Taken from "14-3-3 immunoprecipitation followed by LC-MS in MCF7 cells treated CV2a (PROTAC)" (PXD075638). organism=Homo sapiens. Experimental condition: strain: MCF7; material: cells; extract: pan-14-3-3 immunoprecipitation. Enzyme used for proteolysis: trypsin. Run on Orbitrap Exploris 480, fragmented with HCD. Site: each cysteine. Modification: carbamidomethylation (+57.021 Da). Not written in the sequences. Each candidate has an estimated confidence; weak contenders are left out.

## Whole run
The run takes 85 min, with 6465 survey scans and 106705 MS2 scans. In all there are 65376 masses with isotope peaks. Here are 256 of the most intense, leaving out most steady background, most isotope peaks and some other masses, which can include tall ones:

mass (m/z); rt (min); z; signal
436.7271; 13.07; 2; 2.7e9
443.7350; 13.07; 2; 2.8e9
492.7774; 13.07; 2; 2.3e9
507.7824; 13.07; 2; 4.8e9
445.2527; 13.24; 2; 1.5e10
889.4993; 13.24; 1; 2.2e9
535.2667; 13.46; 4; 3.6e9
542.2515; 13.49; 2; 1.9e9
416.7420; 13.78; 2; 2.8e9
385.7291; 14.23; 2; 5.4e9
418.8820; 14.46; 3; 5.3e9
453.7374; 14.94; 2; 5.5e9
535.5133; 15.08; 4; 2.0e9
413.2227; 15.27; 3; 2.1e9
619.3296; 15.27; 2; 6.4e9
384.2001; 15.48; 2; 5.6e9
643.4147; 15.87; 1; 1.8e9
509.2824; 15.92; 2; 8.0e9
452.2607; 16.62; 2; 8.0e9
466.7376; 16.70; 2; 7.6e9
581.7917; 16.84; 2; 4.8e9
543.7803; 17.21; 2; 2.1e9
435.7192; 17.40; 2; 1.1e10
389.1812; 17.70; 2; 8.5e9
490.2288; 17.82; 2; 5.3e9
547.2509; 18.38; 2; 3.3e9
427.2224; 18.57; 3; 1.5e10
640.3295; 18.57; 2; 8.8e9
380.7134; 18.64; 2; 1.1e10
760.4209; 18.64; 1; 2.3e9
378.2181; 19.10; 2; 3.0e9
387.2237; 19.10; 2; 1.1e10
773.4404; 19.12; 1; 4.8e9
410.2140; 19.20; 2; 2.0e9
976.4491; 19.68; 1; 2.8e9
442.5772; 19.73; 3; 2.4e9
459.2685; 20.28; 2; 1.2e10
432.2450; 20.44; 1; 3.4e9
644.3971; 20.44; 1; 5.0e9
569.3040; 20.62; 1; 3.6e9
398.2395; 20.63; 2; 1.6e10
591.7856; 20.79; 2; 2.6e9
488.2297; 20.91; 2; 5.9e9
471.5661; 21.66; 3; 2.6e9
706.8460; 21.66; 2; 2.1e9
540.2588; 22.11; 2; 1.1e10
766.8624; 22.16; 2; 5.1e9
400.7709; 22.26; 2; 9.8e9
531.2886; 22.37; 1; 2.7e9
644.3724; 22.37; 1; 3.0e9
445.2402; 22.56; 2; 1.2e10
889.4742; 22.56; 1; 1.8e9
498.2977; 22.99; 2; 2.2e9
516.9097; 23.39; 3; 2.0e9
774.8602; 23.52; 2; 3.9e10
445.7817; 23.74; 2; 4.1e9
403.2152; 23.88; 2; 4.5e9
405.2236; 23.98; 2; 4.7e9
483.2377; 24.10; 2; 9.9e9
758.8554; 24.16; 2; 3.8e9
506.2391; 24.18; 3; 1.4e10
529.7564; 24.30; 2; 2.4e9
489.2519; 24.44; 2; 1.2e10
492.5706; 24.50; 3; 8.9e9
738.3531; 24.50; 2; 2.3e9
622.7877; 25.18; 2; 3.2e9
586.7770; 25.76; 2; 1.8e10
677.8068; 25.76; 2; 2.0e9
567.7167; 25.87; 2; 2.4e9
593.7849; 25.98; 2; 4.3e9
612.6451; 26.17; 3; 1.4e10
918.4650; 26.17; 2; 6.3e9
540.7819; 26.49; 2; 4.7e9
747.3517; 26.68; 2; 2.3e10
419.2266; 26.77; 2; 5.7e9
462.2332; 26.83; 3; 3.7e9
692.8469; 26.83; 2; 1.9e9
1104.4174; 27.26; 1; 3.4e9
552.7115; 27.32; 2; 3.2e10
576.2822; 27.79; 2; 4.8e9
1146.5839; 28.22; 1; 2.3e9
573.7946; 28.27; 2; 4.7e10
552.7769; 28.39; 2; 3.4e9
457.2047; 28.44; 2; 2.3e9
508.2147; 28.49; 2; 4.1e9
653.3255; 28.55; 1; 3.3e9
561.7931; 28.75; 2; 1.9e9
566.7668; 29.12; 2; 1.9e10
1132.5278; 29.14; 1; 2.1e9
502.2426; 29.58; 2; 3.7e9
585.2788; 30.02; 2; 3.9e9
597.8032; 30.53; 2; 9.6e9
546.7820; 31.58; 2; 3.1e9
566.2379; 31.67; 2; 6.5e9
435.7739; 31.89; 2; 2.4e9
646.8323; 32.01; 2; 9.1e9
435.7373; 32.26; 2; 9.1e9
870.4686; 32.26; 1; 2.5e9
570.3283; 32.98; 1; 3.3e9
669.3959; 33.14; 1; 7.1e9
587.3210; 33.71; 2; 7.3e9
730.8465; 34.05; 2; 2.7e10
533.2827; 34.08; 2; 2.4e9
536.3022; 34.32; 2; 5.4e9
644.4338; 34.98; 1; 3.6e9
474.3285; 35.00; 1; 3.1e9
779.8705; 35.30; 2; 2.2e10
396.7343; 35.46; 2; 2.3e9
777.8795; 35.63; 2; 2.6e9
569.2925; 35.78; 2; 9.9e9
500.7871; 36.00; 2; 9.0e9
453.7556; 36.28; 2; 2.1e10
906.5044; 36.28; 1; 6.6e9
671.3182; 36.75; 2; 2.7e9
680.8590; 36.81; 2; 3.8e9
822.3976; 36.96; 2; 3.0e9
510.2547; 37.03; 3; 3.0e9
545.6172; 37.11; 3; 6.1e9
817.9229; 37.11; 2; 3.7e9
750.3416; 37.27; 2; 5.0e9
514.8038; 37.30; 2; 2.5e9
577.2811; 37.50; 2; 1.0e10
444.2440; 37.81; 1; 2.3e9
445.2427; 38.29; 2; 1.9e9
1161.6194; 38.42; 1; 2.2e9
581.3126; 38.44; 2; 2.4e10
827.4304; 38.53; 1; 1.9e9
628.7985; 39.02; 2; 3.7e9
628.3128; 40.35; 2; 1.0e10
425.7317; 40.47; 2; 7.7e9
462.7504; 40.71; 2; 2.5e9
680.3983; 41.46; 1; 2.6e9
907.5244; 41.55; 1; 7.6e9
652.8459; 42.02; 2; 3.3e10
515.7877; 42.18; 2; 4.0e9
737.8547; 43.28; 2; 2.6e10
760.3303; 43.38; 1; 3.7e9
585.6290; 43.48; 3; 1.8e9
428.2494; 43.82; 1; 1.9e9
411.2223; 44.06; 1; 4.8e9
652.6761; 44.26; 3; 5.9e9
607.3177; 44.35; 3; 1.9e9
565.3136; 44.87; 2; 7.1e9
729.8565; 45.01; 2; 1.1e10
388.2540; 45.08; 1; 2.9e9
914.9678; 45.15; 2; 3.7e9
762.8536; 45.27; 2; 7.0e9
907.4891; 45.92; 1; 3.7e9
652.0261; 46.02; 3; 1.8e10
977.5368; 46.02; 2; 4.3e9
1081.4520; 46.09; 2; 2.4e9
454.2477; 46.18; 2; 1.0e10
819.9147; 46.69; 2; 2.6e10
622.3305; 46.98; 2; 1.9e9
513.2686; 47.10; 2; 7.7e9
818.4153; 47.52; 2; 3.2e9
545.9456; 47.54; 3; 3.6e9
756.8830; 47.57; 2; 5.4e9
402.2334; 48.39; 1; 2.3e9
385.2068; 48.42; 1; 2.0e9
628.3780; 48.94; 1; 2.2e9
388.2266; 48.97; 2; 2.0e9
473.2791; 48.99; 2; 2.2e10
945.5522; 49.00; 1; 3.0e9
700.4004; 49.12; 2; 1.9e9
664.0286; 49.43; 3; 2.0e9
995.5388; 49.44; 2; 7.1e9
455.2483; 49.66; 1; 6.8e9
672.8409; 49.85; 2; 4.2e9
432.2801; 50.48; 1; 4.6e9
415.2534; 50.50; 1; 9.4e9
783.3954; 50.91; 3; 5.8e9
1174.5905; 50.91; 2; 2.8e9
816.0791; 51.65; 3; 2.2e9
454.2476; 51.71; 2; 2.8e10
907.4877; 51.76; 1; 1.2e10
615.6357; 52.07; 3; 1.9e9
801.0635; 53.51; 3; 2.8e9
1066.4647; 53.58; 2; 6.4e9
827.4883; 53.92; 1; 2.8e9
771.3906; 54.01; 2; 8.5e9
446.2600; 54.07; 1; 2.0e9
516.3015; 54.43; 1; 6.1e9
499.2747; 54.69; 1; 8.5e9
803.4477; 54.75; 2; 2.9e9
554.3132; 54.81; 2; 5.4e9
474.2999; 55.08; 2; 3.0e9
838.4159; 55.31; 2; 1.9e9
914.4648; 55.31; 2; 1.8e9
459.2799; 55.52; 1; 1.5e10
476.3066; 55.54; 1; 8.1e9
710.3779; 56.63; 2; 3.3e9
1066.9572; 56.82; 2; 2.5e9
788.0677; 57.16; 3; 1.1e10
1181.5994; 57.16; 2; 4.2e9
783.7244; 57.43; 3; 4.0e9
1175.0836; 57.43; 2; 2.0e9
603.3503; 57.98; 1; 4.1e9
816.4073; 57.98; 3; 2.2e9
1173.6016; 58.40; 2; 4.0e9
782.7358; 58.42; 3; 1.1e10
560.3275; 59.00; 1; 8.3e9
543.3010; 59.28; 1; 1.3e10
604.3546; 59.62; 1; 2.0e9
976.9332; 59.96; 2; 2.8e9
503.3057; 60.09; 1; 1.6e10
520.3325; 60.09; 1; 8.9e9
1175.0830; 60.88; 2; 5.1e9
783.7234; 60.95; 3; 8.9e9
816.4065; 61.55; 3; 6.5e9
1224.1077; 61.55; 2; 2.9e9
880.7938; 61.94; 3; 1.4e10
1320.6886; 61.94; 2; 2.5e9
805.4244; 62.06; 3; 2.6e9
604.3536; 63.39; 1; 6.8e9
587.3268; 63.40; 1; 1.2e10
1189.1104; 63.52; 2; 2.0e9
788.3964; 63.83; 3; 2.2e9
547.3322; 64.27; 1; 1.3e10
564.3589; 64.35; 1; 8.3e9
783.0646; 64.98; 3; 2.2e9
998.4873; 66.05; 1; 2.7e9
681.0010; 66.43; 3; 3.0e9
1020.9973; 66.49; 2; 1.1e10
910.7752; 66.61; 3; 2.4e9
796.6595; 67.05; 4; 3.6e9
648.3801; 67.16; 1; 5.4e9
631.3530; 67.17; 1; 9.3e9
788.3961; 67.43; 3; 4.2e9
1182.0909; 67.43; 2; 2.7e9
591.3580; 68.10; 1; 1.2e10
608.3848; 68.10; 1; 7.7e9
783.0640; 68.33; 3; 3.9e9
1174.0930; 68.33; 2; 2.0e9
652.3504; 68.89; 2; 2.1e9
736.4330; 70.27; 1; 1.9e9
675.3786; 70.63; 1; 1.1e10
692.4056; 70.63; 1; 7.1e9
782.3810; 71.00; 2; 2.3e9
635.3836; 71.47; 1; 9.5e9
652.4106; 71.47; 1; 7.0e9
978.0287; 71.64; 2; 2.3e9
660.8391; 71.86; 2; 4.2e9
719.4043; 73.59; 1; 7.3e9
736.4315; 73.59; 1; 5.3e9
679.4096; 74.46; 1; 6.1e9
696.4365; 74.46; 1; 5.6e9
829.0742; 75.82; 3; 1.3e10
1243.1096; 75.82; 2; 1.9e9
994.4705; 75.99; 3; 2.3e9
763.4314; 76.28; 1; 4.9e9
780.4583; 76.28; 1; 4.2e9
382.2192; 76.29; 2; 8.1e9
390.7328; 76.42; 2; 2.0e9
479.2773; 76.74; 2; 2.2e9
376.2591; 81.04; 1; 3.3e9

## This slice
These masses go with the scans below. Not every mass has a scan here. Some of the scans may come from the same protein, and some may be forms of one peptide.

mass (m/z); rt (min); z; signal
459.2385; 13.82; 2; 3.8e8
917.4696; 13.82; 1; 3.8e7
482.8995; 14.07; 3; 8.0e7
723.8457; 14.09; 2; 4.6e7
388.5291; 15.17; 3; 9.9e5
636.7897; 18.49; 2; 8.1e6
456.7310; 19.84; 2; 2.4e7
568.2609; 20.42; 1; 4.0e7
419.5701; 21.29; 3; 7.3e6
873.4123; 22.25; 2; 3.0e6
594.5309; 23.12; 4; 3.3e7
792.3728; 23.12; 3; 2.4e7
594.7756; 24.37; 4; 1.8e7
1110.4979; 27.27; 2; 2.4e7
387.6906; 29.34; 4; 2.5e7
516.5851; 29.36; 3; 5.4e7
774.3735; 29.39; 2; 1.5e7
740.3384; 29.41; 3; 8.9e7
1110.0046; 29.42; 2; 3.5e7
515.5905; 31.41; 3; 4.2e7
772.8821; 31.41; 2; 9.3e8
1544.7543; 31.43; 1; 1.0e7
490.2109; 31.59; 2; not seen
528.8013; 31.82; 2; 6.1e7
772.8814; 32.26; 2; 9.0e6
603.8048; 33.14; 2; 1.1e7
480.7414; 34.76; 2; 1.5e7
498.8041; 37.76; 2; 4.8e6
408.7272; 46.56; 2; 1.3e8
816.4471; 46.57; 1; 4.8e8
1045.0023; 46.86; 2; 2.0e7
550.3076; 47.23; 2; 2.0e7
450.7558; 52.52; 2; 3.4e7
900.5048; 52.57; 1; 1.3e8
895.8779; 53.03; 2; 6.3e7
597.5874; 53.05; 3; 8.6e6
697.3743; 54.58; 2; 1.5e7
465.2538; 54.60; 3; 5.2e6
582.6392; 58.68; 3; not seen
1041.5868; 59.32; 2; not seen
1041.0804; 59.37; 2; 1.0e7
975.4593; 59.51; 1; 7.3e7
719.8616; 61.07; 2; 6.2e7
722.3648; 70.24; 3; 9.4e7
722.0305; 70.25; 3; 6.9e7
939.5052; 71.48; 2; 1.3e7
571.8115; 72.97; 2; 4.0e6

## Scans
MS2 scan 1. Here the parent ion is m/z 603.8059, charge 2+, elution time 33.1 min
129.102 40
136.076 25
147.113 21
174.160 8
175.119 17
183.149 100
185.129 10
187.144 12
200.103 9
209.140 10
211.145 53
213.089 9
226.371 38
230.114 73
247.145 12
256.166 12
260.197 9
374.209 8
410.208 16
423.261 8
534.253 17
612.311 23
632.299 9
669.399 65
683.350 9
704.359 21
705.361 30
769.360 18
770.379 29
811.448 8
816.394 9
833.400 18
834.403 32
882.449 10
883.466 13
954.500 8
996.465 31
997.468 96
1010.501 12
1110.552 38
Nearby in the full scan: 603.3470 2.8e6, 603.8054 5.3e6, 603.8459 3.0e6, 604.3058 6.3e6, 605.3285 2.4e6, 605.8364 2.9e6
Proposed sequence: PLYEGLGSGGEK
Estimated confidence: 90%
Fragment assignments:
129.102 → y1-H2O
136.076 → immonium Y
147.113 → y1
183.149 → a2
211.145 → b2
374.209 → b3
534.253 → y6
704.359 → y8
833.400 → y9
996.465 → y10

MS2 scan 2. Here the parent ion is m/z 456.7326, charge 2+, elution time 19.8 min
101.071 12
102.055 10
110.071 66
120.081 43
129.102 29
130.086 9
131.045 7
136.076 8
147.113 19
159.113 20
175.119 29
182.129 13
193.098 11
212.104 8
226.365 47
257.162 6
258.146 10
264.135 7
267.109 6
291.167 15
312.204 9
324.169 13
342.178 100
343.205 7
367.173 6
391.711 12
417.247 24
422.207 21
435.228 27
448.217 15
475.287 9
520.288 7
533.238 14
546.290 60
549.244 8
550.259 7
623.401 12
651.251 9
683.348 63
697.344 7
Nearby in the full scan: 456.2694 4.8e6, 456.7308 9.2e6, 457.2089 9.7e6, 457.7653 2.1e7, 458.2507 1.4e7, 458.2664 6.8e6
Proposed sequence: (carb)-SVHELER
Estimated confidence: 85%
Fragment assignments:
102.055 → immonium E
110.071 → immonium H
131.045 → b1
175.119 → y1
212.104 → b2-H2O
267.109 → internal HE
342.178 → y5²⁺
367.173 → b3
391.711 → y6²⁺
417.247 → y3
448.217 → precursor-NH3²⁺
546.290 → y4
683.348 → y5

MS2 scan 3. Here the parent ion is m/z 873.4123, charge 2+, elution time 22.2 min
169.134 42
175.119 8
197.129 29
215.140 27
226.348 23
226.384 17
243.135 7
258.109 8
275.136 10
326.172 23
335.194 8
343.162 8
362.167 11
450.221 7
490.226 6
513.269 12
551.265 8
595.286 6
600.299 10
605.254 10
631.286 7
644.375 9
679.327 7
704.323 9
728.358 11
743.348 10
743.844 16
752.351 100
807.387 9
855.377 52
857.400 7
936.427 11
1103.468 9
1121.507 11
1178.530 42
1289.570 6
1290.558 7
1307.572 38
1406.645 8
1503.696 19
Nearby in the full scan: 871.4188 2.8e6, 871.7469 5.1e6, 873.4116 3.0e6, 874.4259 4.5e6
Proposed sequence: EIPVEGGQEQQTDSTK
Estimated confidence: 99%
Fragment assignments:
169.134 → internal PV-CO
197.129 → internal PV
215.140 → a2
243.135 → b2
258.109 → internal QE
326.172 → internal PVE
335.194 → y3
343.162 → internal VEGG
450.221 → y4
551.265 → y5
679.327 → y6
743.348 → y14-H2O²⁺
743.844 → y14-NH3²⁺
752.351 → y14²⁺
807.387 → y7
936.427 → y8
1121.507 → y10
1178.530 → y11
1289.570 → y12-H2O
1290.558 → y12-NH3
1307.572 → y12
1406.645 → y13
1503.696 → y14

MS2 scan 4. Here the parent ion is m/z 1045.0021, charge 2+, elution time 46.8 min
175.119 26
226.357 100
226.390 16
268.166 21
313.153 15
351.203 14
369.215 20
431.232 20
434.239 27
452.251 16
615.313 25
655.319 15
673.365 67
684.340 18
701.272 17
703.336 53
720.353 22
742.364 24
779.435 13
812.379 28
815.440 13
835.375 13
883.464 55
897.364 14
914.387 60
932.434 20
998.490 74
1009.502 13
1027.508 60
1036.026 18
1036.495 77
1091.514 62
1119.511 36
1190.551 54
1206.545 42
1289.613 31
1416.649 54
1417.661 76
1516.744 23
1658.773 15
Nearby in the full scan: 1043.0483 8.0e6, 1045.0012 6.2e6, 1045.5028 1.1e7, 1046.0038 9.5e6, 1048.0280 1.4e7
Proposed sequence: RLQQELDDATMDLEQQR
Estimated confidence: 90%
Fragment assignments:
175.119 → y1
431.232 → y3
673.365 → y5
883.464 → b7
998.490 → b8
1036.495 → precursor-NH3²⁺
1091.514 → y9
1206.545 → y10
1416.649 → b12
1417.661 → b12 M+1
1658.773 → b14

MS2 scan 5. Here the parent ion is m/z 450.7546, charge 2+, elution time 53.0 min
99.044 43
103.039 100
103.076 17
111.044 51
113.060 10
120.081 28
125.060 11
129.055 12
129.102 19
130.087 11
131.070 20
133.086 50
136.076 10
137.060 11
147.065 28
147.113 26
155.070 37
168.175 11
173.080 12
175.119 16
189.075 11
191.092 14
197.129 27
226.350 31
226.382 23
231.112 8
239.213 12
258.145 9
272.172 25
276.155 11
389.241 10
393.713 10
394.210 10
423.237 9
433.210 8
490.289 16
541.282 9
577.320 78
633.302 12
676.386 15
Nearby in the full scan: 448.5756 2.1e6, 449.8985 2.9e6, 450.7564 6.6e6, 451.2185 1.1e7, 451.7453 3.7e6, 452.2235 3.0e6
Proposed sequence: (pyro)-QLVSTLEK
Estimated confidence: 99%
Fragment assignments:
129.102 → y1-H2O
130.087 → y1-NH3
147.113 → y1
197.129 → a2
258.145 → y2-H2O
276.155 → y2
389.241 → y3
490.289 → y4
577.320 → y5
676.386 → y6

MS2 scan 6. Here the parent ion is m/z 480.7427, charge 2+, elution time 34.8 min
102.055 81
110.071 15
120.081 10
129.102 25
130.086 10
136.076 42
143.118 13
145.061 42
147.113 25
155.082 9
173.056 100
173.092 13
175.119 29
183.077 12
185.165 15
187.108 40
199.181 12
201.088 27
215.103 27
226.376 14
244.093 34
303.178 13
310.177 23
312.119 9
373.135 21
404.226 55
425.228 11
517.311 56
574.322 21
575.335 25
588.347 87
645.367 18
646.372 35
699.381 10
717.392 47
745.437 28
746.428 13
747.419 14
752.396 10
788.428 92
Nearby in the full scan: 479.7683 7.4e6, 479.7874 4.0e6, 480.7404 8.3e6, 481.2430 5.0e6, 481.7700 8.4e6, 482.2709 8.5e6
Proposed sequence: (carb)-EAEALTQR
Estimated confidence: 90%
Fragment assignments:
102.055 → immonium E
145.061 → a1
173.056 → b1
173.092 → internal AE-CO
175.119 → y1
183.077 → internal AE-H2O
201.088 → internal AE
244.093 → b2
303.178 → y2
373.135 → b3
404.226 → y3
517.311 → y4
588.347 → y5
699.381 → y6-H2O
717.392 → y6
788.428 → y7

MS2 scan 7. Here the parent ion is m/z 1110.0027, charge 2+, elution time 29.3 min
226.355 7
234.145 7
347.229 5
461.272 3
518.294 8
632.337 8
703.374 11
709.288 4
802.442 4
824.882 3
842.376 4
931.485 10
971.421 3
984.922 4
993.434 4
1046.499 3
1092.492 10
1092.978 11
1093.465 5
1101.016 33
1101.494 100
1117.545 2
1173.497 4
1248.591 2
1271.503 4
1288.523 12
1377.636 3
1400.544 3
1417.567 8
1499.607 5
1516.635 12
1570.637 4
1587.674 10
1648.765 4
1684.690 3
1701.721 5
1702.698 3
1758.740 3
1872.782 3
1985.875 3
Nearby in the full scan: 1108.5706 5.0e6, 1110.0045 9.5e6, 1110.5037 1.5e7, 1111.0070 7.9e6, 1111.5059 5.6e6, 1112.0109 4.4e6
Proposed sequence: QAQQDRDEMADEVANGNLSK
Estimated confidence: 99%
Fragment assignments:
234.145 → y2
347.229 → y3
461.272 → y4
518.294 → y5
632.337 → y6
703.374 → y7
709.288 → b12²⁺
802.442 → y8
824.882 → y15²⁺
842.376 → b7
931.485 → y9
971.421 → b8
984.922 → b18-NH3²⁺
993.434 → b18²⁺
1101.494 → precursor-NH3²⁺
1117.545 → y11
1173.497 → b10
1248.591 → y12
1271.503 → b11-NH3
1288.523 → b11
1377.636 → y13
1400.544 → b12-NH3
1417.567 → b12
1499.607 → b13-NH3
1516.635 → b13
1570.637 → b14-NH3
1587.674 → b14
1648.765 → y15
1684.690 → b15-NH3
1701.721 → b15
1758.740 → b16
1872.782 → b17
1985.875 → b18

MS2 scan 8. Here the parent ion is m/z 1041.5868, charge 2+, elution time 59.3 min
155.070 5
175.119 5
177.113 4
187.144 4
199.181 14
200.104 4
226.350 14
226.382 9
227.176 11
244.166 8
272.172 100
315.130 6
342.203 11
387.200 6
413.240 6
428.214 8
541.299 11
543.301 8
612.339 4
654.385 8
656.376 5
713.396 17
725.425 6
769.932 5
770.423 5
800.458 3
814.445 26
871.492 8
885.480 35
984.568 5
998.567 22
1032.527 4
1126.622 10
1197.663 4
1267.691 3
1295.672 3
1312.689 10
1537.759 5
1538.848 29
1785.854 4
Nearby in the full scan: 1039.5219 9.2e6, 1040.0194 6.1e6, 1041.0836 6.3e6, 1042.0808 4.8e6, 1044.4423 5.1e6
Proposed sequence: LLDAQLATGGLVCPARRLR picked at isotope +2
Estimated confidence: 90%
Fragment assignments:
175.119 → y1
199.181 → a2
227.176 → b2
342.203 → b3
413.240 → b4
541.299 → b5
654.385 → b6
725.425 → b7
1295.672 → b13-NH3
1312.689 → b13

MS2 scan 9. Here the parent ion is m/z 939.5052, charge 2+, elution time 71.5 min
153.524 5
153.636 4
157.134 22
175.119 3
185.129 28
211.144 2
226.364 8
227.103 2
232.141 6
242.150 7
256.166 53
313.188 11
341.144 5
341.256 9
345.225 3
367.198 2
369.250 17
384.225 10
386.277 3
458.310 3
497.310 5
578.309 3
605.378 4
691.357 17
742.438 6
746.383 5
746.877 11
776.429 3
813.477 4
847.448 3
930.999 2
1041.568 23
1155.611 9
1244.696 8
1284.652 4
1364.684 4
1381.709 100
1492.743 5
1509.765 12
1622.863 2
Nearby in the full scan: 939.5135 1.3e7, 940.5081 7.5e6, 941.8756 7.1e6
Proposed sequence: AIALQPENPMAHFLLGR
Estimated confidence: 99%
Fragment assignments:
157.134 → a2
175.119 → y1
185.129 → b2
227.103 → internal PE
232.141 → y2
242.150 → internal LQ
256.166 → b3
313.188 → internal ALQ
341.144 → internal PEN
341.256 → a4
345.225 → y3
369.250 → b4
458.310 → y4
497.310 → b5
578.309 → y10²⁺
605.378 → y5
691.357 → y12²⁺
742.438 → y6
746.383 → y13-H2O²⁺
746.877 → y13-NH3²⁺
813.477 → y7
847.448 → y15²⁺
930.999 → precursor-NH3²⁺
1041.568 → y9
1155.611 → y10
1284.652 → y11
1364.684 → y12-NH3
1381.709 → y12
1492.743 → y13-NH3
1509.765 → y13
1622.863 → y14

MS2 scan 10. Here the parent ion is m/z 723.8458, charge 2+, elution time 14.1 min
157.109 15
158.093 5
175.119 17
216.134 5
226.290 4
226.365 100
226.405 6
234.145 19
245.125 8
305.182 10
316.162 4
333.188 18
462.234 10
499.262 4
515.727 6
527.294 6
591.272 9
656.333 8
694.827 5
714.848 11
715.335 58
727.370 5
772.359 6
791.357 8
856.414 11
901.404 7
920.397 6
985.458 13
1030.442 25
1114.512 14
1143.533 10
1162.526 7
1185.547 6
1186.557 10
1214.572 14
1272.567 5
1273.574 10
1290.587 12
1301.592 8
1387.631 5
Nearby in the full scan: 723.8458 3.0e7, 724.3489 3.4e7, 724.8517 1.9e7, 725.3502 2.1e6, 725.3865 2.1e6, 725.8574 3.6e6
Proposed sequence: RQLEEAEEEASR
Estimated confidence: 99%
Fragment assignments:
157.109 → y1-H2O
158.093 → y1-NH3
175.119 → y1
245.125 → y2-NH3
316.162 → y3-NH3
333.188 → y3
462.234 → y4
527.294 → b4
591.272 → y5
656.333 → b5
714.848 → precursor-H2O²⁺
715.335 → precursor-NH3²⁺
727.370 → b6
791.357 → y7
856.414 → b7
920.397 → y8
985.458 → b8
1114.512 → b9
1162.526 → y10
1185.547 → b10
1272.567 → b11
1273.574 → y11-NH3
1290.587 → y11

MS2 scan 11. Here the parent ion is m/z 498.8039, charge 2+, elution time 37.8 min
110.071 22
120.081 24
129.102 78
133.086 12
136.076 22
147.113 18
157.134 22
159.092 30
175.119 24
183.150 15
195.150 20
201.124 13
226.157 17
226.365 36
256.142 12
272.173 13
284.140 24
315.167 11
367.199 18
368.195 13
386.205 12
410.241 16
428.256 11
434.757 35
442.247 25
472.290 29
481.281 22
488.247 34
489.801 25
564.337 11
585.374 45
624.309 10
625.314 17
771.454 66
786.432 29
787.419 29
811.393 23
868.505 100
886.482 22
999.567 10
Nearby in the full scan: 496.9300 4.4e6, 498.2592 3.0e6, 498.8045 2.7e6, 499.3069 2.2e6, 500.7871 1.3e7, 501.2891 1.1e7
Proposed sequence: KPWISLPR
Estimated confidence: 99%
Fragment assignments:
159.092 → immonium W
175.119 → y1
226.157 → b2
272.173 → y2
434.757 → y7²⁺
472.290 → y4
489.801 → precursor-H2O²⁺
585.374 → y5
771.454 → y6
868.505 → y7

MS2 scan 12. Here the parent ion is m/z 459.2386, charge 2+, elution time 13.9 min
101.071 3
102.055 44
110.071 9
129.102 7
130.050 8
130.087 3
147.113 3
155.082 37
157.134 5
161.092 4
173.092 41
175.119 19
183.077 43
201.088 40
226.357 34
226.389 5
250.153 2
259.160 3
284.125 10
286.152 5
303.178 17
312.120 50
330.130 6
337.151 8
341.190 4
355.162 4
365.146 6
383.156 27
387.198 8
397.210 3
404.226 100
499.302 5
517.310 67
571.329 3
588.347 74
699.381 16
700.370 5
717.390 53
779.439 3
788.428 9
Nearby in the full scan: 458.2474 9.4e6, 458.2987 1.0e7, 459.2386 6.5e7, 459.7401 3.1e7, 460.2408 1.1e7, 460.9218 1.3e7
Relative to scan 6, this peptide measures about 43.01 Da lighter. Shared peaks include that scan's y1, y2, y3, y4, y5, y6 and y7. Moved by the same mass: scan 6's b2 to 201.088, b3 to 330.130.
Proposed sequence: EAEALTQR
Estimated confidence: 99%
Fragment assignments:
101.071 → immonium Q
102.055 → a1
173.092 → a2
175.119 → y1
183.077 → b2-H2O
201.088 → b2
250.153 → y4-H2O²⁺
259.160 → y4²⁺
286.152 → y2-NH3
303.178 → y2
312.120 → b3-H2O
330.130 → b3
383.156 → b4-H2O
387.198 → y3-NH3
404.226 → y3
499.302 → y4-H2O
517.310 → y4
588.347 → y5
699.381 → y6-H2O
700.370 → y6-NH3
717.390 → y6
788.428 → y7

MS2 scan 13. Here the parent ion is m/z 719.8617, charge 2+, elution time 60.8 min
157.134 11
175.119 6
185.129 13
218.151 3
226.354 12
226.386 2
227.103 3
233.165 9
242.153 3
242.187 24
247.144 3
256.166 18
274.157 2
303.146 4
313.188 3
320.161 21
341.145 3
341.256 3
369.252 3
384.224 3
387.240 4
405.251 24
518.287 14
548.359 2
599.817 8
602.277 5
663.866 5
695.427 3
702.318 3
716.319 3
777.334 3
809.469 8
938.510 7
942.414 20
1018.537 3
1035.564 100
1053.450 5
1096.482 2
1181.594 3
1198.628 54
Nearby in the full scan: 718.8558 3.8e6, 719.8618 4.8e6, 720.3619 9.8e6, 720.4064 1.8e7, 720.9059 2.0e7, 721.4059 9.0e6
Compared with scan 9, the neutral mass is about 439.29 Da lighter. Recurring here: that scan's b2, b3 and b4. Shifted by that mass: that scan's y6 to 303.146 (y2 here), y9 to 602.277 (y5 here), y10 to 716.319 (y6 here), y12 to 942.414 (y8 here).
Proposed sequence: AIALQPENPMAHF
Estimated confidence: 99%
Fragment assignments:
157.134 → a2
185.129 → b2
256.166 → b3
303.146 → y2
341.256 → a4
369.252 → b4
602.277 → y5
716.319 → y6
942.414 → y8
1053.450 → y9-NH3

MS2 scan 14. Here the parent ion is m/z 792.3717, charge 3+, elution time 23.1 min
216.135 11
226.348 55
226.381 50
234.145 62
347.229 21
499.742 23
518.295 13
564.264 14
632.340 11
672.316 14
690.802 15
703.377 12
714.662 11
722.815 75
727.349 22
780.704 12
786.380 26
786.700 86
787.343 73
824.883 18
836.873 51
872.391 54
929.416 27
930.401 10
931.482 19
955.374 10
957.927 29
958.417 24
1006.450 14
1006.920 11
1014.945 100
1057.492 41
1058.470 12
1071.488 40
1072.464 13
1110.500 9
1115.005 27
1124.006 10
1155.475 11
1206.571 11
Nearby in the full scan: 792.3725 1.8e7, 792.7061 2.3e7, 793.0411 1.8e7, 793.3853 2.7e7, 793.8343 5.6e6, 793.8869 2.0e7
Relative to scan 7, the neutral mass is about 156.10 Da heavier. Recurring here: scan 7's y2, y3, y5, y6, y7, y9 and y15²⁺. Moved by the same mass, divided by the ion's charge: that scan's b12²⁺ to 787.343 (b13²⁺ here), b18²⁺ to 1071.488 (b19²⁺ here).
Proposed sequence: RQAQQDRDEMADEVANGNLSK
Estimated confidence: 99%
Fragment assignments:
216.135 → y2-H2O
234.145 → y2
347.229 → y3
499.742 → b8²⁺
518.295 → y5
564.264 → b9²⁺
632.340 → y6
703.377 → y7
722.815 → b12²⁺
727.349 → b6
786.380 → precursor-H2O³⁺
786.700 → precursor-NH3³⁺
787.343 → b13²⁺
824.883 → y15²⁺
836.873 → b14²⁺
872.391 → b15²⁺
929.416 → b16²⁺
931.482 → y9
957.927 → b17²⁺
1014.945 → b18²⁺
1071.488 → b19²⁺
1110.500 → b9-NH3
1115.005 → b20²⁺

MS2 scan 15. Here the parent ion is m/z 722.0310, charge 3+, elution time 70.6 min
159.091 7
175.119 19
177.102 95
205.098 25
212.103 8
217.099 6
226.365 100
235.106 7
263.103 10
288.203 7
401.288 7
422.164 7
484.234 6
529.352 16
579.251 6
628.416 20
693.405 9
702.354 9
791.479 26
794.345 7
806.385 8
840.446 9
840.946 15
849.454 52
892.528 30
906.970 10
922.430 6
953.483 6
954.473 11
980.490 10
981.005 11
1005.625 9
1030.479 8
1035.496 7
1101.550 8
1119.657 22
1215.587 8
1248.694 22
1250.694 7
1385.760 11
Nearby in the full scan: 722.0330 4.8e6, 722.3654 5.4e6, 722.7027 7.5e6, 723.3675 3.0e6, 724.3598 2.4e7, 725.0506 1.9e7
Proposed sequence: GFFDPNTHENLTYVQLLR
Estimated confidence: 99%
Fragment assignments:
175.119 → y1
177.102 → a2
205.098 → b2
212.103 → internal PN
235.106 → internal FD-CO
263.103 → internal FD
288.203 → y2
401.288 → y3
529.352 → y4
579.251 → internal PNTHE
628.416 → y5
791.479 → y6
840.446 → y14-H2O²⁺
840.946 → y14-NH3²⁺
849.454 → y14²⁺
892.528 → y7
906.970 → y15²⁺
1119.657 → y9
1248.694 → y10
1385.760 → y11

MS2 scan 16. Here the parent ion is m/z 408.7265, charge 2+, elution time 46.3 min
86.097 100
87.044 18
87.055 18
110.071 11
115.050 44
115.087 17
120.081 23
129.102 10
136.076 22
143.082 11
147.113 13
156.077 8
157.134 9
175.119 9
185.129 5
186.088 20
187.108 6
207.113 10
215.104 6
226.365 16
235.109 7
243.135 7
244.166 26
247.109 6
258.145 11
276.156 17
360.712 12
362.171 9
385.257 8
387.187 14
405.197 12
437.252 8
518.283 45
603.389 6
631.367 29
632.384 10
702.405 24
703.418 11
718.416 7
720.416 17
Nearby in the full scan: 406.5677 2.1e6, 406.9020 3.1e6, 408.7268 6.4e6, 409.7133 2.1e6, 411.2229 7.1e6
Proposed sequence: (carb)-AAILEEK
Estimated confidence: 90%
Fragment assignments:
86.097 → immonium L/I
87.055 → a1
115.050 → b1
129.102 → y1-H2O
147.113 → y1
157.134 → internal AI-CO
185.129 → internal AI
186.088 → b2
243.135 → internal LE
258.145 → y2-H2O
276.156 → y2
387.187 → y3-H2O
405.197 → y3
518.283 → y4
631.367 → y5
702.405 → y6

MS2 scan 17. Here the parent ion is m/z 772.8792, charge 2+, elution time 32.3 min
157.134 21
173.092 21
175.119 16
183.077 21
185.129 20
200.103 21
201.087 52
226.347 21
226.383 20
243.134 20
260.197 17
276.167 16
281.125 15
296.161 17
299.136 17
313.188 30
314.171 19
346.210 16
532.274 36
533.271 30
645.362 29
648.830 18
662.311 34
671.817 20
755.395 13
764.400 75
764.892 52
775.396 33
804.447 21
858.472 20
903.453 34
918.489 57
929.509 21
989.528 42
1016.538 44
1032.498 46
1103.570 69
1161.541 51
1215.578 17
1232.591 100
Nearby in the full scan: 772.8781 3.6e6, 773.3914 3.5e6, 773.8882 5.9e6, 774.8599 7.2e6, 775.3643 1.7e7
Proposed sequence: LAQAEEQLEQETR
Estimated confidence: 99%
Fragment assignments:
157.134 → a2
175.119 → y1
185.129 → b2
276.167 → y2
296.161 → b3-NH3
313.188 → b3
533.271 → y4
662.311 → y5
671.817 → y11-H2O²⁺
775.396 → y6
903.453 → y7
1032.498 → y8
1161.541 → y9

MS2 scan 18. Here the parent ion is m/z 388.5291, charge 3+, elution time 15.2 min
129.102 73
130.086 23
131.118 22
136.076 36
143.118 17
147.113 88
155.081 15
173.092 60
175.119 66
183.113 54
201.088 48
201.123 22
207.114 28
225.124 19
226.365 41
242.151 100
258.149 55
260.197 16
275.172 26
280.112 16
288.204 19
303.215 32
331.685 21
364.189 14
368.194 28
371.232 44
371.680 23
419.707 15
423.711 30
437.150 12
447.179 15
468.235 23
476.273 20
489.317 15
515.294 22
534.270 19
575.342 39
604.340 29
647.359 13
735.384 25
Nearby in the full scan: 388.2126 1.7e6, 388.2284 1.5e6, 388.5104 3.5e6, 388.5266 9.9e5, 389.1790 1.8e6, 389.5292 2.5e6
Proposed sequence: EVAEMDSVKR
Estimated confidence: 99%
Fragment assignments:
175.119 → y1
201.123 → a2
303.215 → y2
368.194 → y6²⁺
423.711 → y7-H2O²⁺
468.235 → y8²⁺
489.317 → y4
604.340 → y5
735.384 → y6

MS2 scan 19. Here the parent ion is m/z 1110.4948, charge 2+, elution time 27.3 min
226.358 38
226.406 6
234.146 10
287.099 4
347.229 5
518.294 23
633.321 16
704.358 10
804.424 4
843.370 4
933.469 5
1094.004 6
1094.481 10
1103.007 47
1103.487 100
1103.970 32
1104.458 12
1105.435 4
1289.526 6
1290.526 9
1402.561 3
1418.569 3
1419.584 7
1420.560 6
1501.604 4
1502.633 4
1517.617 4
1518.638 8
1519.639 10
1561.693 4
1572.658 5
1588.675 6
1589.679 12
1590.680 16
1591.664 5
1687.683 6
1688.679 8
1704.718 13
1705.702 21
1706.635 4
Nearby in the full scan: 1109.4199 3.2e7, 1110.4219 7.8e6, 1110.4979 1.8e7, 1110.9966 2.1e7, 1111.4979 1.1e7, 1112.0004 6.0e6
Relative to scan 7, the neutral mass is about 0.98 Da heavier. Recurring here: scan 7's y2, y3 and y5. Moved by the same mass: scan 7's y6 to 633.321, y7 to 704.358.
Proposed sequence: QAQQDRDEMADEVAN(deam)GNLSK
Estimated confidence: 65%
Could also be: QAQQ(deam)DRDEMADEVANGNLSK, probability 5%; QAQ(deam)QDRDEMADEVANGNLSK, probability 5%
Too few site-determining ions to place the modification firmly.
Fragment assignments (top candidate):
234.146 → y2
347.229 → y3
518.294 → y5
633.321 → y6
704.358 → y7

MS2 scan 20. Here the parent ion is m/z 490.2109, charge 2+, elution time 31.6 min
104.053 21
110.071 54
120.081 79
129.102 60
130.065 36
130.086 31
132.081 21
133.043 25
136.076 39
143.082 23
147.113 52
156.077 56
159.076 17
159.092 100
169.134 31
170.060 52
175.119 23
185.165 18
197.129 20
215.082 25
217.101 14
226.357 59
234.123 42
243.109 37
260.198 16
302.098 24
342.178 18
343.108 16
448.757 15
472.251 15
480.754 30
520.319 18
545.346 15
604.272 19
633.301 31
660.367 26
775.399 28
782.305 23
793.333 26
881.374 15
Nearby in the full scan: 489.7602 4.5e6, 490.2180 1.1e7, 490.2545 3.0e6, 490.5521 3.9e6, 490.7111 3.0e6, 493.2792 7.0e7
Proposed sequence: WCYQVSH
Estimated confidence: 99%
Fragment assignments:
110.071 → immonium H
133.043 → immonium C(cam)
136.076 → immonium Y
156.077 → y1
159.092 → immonium W
243.109 → y2
342.178 → y3
633.301 → y5
793.333 → y6

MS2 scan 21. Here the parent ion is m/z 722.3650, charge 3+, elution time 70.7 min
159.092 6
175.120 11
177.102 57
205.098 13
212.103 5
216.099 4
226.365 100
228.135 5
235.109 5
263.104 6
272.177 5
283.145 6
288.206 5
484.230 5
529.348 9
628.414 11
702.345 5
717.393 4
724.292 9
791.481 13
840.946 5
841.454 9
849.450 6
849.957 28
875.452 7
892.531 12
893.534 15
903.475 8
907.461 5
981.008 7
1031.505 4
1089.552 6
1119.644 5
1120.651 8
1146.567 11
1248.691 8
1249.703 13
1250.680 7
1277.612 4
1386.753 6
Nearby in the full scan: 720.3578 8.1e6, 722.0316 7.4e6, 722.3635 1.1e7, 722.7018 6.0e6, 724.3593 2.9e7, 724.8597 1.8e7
Relative to scan 15, the neutral mass is about 1.00 Da heavier. Shared peaks include that scan's b2, y1, y2, y4, y5, y6 and y7. Moved by the same mass, divided by the ion's charge: that scan's y9 to 1120.651, y10 to 1249.703, y11 to 1386.753, y14²⁺ to 849.957, y15²⁺ to 907.461.
Proposed sequence: GFFDPNTHEN(deam)LTYVQLLR
Estimated confidence: 90%
Could also be: GFFDPN(deam)THENLTYVQLLR, probability 5%
Too few site-determining ions to place the modification firmly.
Fragment assignments (top candidate):
175.120 → y1
177.102 → a2
205.098 → b2
212.103 → internal PN
216.099 → internal NT
228.135 → internal VQ
235.109 → internal FD-CO
263.104 → internal FD
288.206 → y2
529.348 → y4
628.414 → y5
791.481 → y6
840.946 → y14-H2O²⁺
841.454 → y14-H2O²⁺ M+1
849.957 → y14²⁺
892.531 → y7
907.461 → y15²⁺
981.008 → y16²⁺
1120.651 → y9
1249.703 → y10
1386.753 → y11

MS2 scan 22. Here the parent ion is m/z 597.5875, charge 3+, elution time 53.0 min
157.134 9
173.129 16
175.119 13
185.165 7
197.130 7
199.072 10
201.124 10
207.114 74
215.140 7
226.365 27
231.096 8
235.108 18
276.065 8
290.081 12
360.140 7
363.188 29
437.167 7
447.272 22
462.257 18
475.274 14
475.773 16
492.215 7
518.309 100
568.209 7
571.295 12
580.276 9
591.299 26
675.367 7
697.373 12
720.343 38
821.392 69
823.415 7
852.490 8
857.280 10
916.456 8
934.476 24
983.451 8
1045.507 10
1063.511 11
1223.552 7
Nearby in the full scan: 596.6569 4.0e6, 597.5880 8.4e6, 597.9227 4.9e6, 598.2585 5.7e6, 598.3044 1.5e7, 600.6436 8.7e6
Proposed sequence: AYSDMCELTEEVSEK
Estimated confidence: 99%
Fragment assignments:
197.130 → internal LT-H2O
207.114 → a2
215.140 → internal LT
231.096 → internal TE
235.108 → b2
290.081 → internal CE
360.140 → internal TEE
363.188 → y3
437.167 → b4
462.257 → y4
568.209 → b5
591.299 → y5
720.343 → y6
821.392 → y7
857.280 → b7
934.476 → y8
1045.507 → y9-H2O
1063.511 → y9
1223.552 → y10

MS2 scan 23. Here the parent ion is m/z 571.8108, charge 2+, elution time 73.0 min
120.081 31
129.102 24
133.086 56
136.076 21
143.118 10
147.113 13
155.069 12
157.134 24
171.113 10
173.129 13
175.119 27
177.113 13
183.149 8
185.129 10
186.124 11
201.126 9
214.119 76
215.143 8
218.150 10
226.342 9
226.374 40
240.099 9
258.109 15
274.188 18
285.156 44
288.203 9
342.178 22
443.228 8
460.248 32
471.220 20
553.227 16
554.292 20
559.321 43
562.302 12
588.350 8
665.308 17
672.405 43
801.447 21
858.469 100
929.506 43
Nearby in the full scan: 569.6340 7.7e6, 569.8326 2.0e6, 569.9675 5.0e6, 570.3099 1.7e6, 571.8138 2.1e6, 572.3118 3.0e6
Proposed sequence: (carb)-GLAGEIVGEVR
Estimated confidence: 90%
Fragment assignments:
157.134 → internal LA-CO
175.119 → y1
185.129 → internal LA
186.124 → a2
214.119 → b2
240.099 → internal AGE-H2O
258.109 → internal AGE
274.188 → y2
285.156 → b3
342.178 → b4
443.228 → y4-NH3
460.248 → y4
471.220 → b5
559.321 → y5
672.405 → y6
801.447 → y7
858.469 → y8
929.506 → y9

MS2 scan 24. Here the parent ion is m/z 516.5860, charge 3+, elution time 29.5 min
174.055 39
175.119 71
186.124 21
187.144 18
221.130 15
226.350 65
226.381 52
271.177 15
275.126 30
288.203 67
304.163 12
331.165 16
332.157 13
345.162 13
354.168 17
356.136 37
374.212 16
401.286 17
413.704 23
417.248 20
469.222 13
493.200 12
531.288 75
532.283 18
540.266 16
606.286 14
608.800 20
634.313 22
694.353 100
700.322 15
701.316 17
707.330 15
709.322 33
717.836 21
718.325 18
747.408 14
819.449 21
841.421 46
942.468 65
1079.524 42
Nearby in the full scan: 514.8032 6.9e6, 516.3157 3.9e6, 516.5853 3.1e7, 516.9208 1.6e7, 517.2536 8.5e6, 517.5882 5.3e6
Proposed sequence: LGFSNSNPAQDLER
Estimated confidence: 85%
Fragment assignments:
175.119 → y1
304.163 → y2
417.248 → y3
532.283 → y4
606.286 → b6
709.322 → y13-NH3²⁺
717.836 → y13²⁺
942.468 → y8

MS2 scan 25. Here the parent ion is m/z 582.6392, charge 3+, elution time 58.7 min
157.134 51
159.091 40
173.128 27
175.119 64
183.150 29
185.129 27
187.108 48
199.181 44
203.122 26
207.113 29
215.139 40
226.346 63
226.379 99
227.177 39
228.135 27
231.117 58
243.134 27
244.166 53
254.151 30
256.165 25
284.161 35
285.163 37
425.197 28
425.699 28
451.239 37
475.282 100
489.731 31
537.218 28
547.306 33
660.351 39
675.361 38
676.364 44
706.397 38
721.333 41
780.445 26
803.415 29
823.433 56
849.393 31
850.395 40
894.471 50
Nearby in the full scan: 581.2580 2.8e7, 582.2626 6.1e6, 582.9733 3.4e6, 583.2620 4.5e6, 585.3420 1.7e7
Proposed sequence: ILLESVCQQQSWVR
Estimated confidence: 90%
Fragment assignments:
159.091 → immonium W
175.119 → y1
199.181 → a2
227.177 → b2
547.306 → y4
675.361 → y5
803.415 → y6

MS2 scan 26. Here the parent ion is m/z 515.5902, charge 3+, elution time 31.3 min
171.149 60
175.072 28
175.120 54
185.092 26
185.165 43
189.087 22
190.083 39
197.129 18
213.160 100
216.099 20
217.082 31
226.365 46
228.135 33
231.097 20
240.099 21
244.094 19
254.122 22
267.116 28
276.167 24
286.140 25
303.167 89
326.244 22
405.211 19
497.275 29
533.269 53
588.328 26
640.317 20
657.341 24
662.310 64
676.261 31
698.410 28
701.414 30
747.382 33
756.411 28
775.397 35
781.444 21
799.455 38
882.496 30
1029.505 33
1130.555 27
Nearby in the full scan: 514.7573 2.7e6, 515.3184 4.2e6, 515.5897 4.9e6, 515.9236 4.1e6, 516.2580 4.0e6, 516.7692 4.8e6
The same neutral mass as scan 17, at another charge. Shared peaks include scan 17's y1, y2, y4, y5 and y6.
Proposed sequence: LAQAEEQLEQETR
Estimated confidence: 99%
Fragment assignments:
175.120 → y1
276.167 → y2
405.211 → y3
533.269 → y4
662.310 → y5
775.397 → y6

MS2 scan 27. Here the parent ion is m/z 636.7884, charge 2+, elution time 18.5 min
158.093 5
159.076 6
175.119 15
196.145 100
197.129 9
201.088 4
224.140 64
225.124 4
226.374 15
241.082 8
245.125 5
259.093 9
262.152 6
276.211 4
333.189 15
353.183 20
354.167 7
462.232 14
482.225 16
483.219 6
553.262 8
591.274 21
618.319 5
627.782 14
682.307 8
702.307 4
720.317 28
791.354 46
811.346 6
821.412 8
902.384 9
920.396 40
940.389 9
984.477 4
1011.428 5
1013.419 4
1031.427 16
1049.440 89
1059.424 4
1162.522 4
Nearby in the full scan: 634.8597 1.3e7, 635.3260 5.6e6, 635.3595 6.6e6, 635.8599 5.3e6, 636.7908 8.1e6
Proposed sequence: unidentified

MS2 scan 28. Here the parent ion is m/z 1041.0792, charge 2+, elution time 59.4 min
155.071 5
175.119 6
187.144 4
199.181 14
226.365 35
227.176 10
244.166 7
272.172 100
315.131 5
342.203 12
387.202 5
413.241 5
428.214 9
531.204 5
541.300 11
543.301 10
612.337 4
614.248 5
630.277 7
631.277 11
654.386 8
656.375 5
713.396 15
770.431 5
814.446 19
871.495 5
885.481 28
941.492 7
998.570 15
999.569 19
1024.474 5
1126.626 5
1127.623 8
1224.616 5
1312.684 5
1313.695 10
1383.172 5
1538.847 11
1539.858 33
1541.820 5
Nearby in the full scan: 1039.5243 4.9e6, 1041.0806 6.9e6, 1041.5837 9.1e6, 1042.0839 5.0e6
Proposed sequence: LLDAQLATGGLVCPARRLR picked at isotope +1
Estimated confidence: 30%
Could also be: LLDAQLATGGLVCPAR(cit)RLR, probability 10%; LLDAQLATGGLVCPARR(cit)LR, probability 5%
Fragment assignments (top candidate):
175.119 → y1
199.181 → a2
227.176 → b2
342.203 → b3
413.241 → b4
541.300 → b5
654.386 → b6
1312.684 → b13
1313.695 → b13 M+1

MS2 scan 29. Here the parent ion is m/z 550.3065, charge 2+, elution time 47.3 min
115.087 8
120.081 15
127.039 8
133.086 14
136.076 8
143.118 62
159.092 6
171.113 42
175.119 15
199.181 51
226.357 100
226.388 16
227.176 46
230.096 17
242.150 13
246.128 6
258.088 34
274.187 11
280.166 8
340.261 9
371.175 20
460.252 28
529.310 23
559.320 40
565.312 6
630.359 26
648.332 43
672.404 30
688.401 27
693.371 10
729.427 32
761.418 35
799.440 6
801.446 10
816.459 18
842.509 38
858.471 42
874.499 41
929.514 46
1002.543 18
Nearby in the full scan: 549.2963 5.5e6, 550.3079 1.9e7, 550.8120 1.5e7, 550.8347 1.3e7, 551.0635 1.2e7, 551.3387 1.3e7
Compared with scan 23, this peptide measures about 43.01 Da lighter. Recurring here: scan 23's y1, y2, y4, y5, y6, y7, y8 and y9. Moved by the same mass: that scan's b2 to 171.113, b3 to 242.150.
Proposed sequence: GLAGEIVGEVR
Estimated confidence: 90%
Fragment assignments:
143.118 → a2
171.113 → b2
175.119 → y1
242.150 → b3
274.187 → y2
280.166 → y5²⁺
460.252 → y4
559.320 → y5
672.404 → y6
801.446 → y7
858.471 → y8
929.514 → y9
Apparently also in the isolation window: LLIIGNSSVGK, charge 2, m/z 550.84; its peaks: b2 227.176, b3 340.261, y7 648.332, y8 761.418, y9 874.499

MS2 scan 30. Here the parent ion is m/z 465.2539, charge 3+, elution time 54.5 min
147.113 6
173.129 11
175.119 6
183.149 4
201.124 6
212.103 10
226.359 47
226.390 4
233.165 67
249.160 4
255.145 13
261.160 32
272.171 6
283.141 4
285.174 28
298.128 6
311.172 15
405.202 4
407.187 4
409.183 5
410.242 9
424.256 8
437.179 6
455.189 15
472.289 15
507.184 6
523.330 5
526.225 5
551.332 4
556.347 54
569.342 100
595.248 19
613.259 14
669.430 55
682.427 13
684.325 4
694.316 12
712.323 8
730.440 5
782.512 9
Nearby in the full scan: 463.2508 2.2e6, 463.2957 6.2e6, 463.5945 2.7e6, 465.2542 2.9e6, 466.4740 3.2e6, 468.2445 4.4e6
Proposed sequence: PGGAGDASVLPSLPR
Estimated confidence: 99%
Fragment assignments:
173.129 → internal SL-CO
175.119 → y1
201.124 → internal SL
212.103 → b3
255.145 → y2-NH3
272.171 → y2
283.141 → b4
285.174 → y5²⁺
437.179 → b6-H2O
455.189 → b6
472.289 → y4
526.225 → b7
551.332 → y5-H2O
569.342 → y5
595.248 → b8-H2O
613.259 → b8
682.427 → y6
694.316 → b9-H2O
712.323 → b9

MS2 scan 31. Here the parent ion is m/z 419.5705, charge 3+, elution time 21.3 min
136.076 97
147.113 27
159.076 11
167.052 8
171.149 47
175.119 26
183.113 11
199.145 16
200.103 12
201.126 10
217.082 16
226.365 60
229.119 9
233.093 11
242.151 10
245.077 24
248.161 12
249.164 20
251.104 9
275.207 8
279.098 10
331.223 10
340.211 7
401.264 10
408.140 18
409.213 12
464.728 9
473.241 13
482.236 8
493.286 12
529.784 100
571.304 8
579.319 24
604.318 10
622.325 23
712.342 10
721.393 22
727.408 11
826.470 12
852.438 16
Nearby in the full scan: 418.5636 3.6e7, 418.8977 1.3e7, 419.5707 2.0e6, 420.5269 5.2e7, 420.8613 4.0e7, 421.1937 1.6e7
Proposed sequence: VVLQVEEERR
Estimated confidence: 99%
Fragment assignments:
171.149 → a2
175.119 → y1
199.145 → b2
331.223 → y2
409.213 → y6²⁺
464.728 → y7-NH3²⁺
473.241 → y7²⁺
529.784 → y8²⁺
579.319 → y9²⁺

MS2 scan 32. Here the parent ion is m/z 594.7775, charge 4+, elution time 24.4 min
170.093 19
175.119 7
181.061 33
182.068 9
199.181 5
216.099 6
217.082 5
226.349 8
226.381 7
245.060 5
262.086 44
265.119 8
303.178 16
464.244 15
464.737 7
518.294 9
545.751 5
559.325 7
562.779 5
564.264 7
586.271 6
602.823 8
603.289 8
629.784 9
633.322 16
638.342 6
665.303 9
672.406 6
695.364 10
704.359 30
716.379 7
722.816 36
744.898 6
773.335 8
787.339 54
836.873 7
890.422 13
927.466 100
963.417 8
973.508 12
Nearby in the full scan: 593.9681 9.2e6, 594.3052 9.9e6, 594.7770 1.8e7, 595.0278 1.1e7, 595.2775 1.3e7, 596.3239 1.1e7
Against scan 14, the neutral mass is about 0.99 Da heavier. Shared peaks include that scan's b9²⁺, b12²⁺, b13²⁺, b14²⁺ and y5. Shifted by that mass: scan 14's y6 to 633.322, y7 to 704.359.
Proposed sequence: RQAQQDRDEMADEVAN(deam)GNLSK
Estimated confidence: 90%
Fragment assignments:
170.093 → b3-NH3²⁺
518.294 → y5
564.264 → b9²⁺
629.784 → b10²⁺
633.322 → y6
665.303 → b11²⁺
704.359 → y7
722.816 → b12²⁺
787.339 → b13²⁺
836.873 → b14²⁺

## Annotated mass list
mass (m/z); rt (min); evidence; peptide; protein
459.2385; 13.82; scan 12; EAEALTQR; MYH14
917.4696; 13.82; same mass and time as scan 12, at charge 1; EAEALTQR; MYH14
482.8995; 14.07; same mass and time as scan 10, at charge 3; RQLEEAEEEASR; MYH14
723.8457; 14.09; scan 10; RQLEEAEEEASR; MYH14
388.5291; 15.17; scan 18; EVAEMDSVKR; EPPK1
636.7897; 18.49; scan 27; no label; -
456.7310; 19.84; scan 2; (carb)-SVHELER; MYH14
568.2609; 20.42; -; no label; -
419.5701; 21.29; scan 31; VVLQVEEERR; MYH14
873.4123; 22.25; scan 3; EIPVEGGQEQQTDSTK; RASAL2
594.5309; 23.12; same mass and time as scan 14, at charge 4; RQAQQDRDEMADEVANGNLSK; MYH14
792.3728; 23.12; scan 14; RQAQQDRDEMADEVANGNLSK; MYH14
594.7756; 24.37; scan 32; RQAQQDRDEMADEVAN(deam)GNLSK; MYH14
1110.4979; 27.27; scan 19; QAQQDRDEMADEVAN(deam)GNLSK (uncertain); MYH14, if the peptide is right
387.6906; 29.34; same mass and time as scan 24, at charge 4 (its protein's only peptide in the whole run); LGFSNSNPAQDLER; ELMO3 (rests on one peptide)
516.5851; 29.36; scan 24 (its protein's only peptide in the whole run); LGFSNSNPAQDLER; ELMO3 (rests on one peptide)
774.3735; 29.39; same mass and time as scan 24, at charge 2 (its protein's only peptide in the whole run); LGFSNSNPAQDLER; ELMO3 (rests on one peptide)
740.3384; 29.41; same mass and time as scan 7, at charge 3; QAQQDRDEMADEVANGNLSK; MYH14
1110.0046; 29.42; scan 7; QAQQDRDEMADEVANGNLSK; MYH14
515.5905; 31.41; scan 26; LAQAEEQLEQETR; MYH14
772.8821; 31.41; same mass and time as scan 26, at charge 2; LAQAEEQLEQETR; MYH14
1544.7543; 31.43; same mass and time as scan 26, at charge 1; LAQAEEQLEQETR; MYH14
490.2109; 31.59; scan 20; WCYQVSH; RMDN3
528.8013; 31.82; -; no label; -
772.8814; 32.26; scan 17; LAQAEEQLEQETR; MYH14
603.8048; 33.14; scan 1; PLYEGLGSGGEK; ACTR10
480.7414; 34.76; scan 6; (carb)-EAEALTQR; MYH14
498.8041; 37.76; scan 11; KPWISLPR; RPS4X (or a close relative)
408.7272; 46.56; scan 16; (carb)-AAILEEK; MYH14 (or a close relative)
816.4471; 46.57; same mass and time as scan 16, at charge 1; (carb)-AAILEEK; MYH14 (or a close relative)
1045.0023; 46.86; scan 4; RLQQELDDATMDLEQQR; MYH14
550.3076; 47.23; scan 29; GLAGEIVGEVR; RMDN3
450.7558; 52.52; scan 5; (pyro)-QLVSTLEK; MYH14
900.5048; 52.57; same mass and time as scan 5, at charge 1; (pyro)-QLVSTLEK; MYH14
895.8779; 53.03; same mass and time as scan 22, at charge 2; AYSDMCELTEEVSEK; RMDN3
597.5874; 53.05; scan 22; AYSDMCELTEEVSEK; RMDN3
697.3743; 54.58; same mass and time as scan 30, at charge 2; PGGAGDASVLPSLPR; RMDN3
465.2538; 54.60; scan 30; PGGAGDASVLPSLPR; RMDN3
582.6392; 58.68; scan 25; ILLESVCQQQSWVR; RASAL2
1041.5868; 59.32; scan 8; LLDAQLATGGLVCPARRLR picked at isotope +2; EPPK1
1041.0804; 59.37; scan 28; LLDAQLATGGLVCPARRLR picked at isotope +1 (only a guess); EPPK1, if the peptide is right
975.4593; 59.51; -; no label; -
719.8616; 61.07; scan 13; AIALQPENPMAHF; RMDN3
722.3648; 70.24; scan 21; GFFDPNTHEN(deam)LTYVQLLR (site uncertain); EPPK1
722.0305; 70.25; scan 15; GFFDPNTHENLTYVQLLR; EPPK1
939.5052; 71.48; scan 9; AIALQPENPMAHFLLGR; RMDN3
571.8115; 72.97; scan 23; (carb)-GLAGEIVGEVR; RMDN3

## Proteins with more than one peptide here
- Scans 2, 4, 5, 6, 7, 10, 12, 14, 16, 17, 26, 31 and 32: 10 peptides of Myosin-14 (MYH14, Q7Z406). These scans cover residues 1417-1424, 1441-1465, 1543-1549, 1721-1748, 1840-1852, 1871-1880 and 1901-1912 of its 1995 residues. 1 of the peptides could also come from a close relative. Scan 19 may belong here too.
- Scans 3 and 25: 2 peptides of Isoform 2 of Ras GTPase-activating protein nGAP (RASAL2, Q9UJF2-2). These scans cover residues 52-65 and 110-125 of its 1280 residues.
- Scans 8, 15, 18 and 21: 3 peptides of Epiplakin (EPPK1, P58107). These scans cover residues 394-412, 1556-1565 and 2385-2402 of its 5088 residues. Scan 28 may belong here too.
- Scans 9, 13, 20, 22, 23, 29 and 30: 6 peptides of Regulator of microtubule dynamics protein 3 (RMDN3, Q96TC7). These scans cover residues 70-84, 117-127, 283-297 and 355-378 of its 470 residues.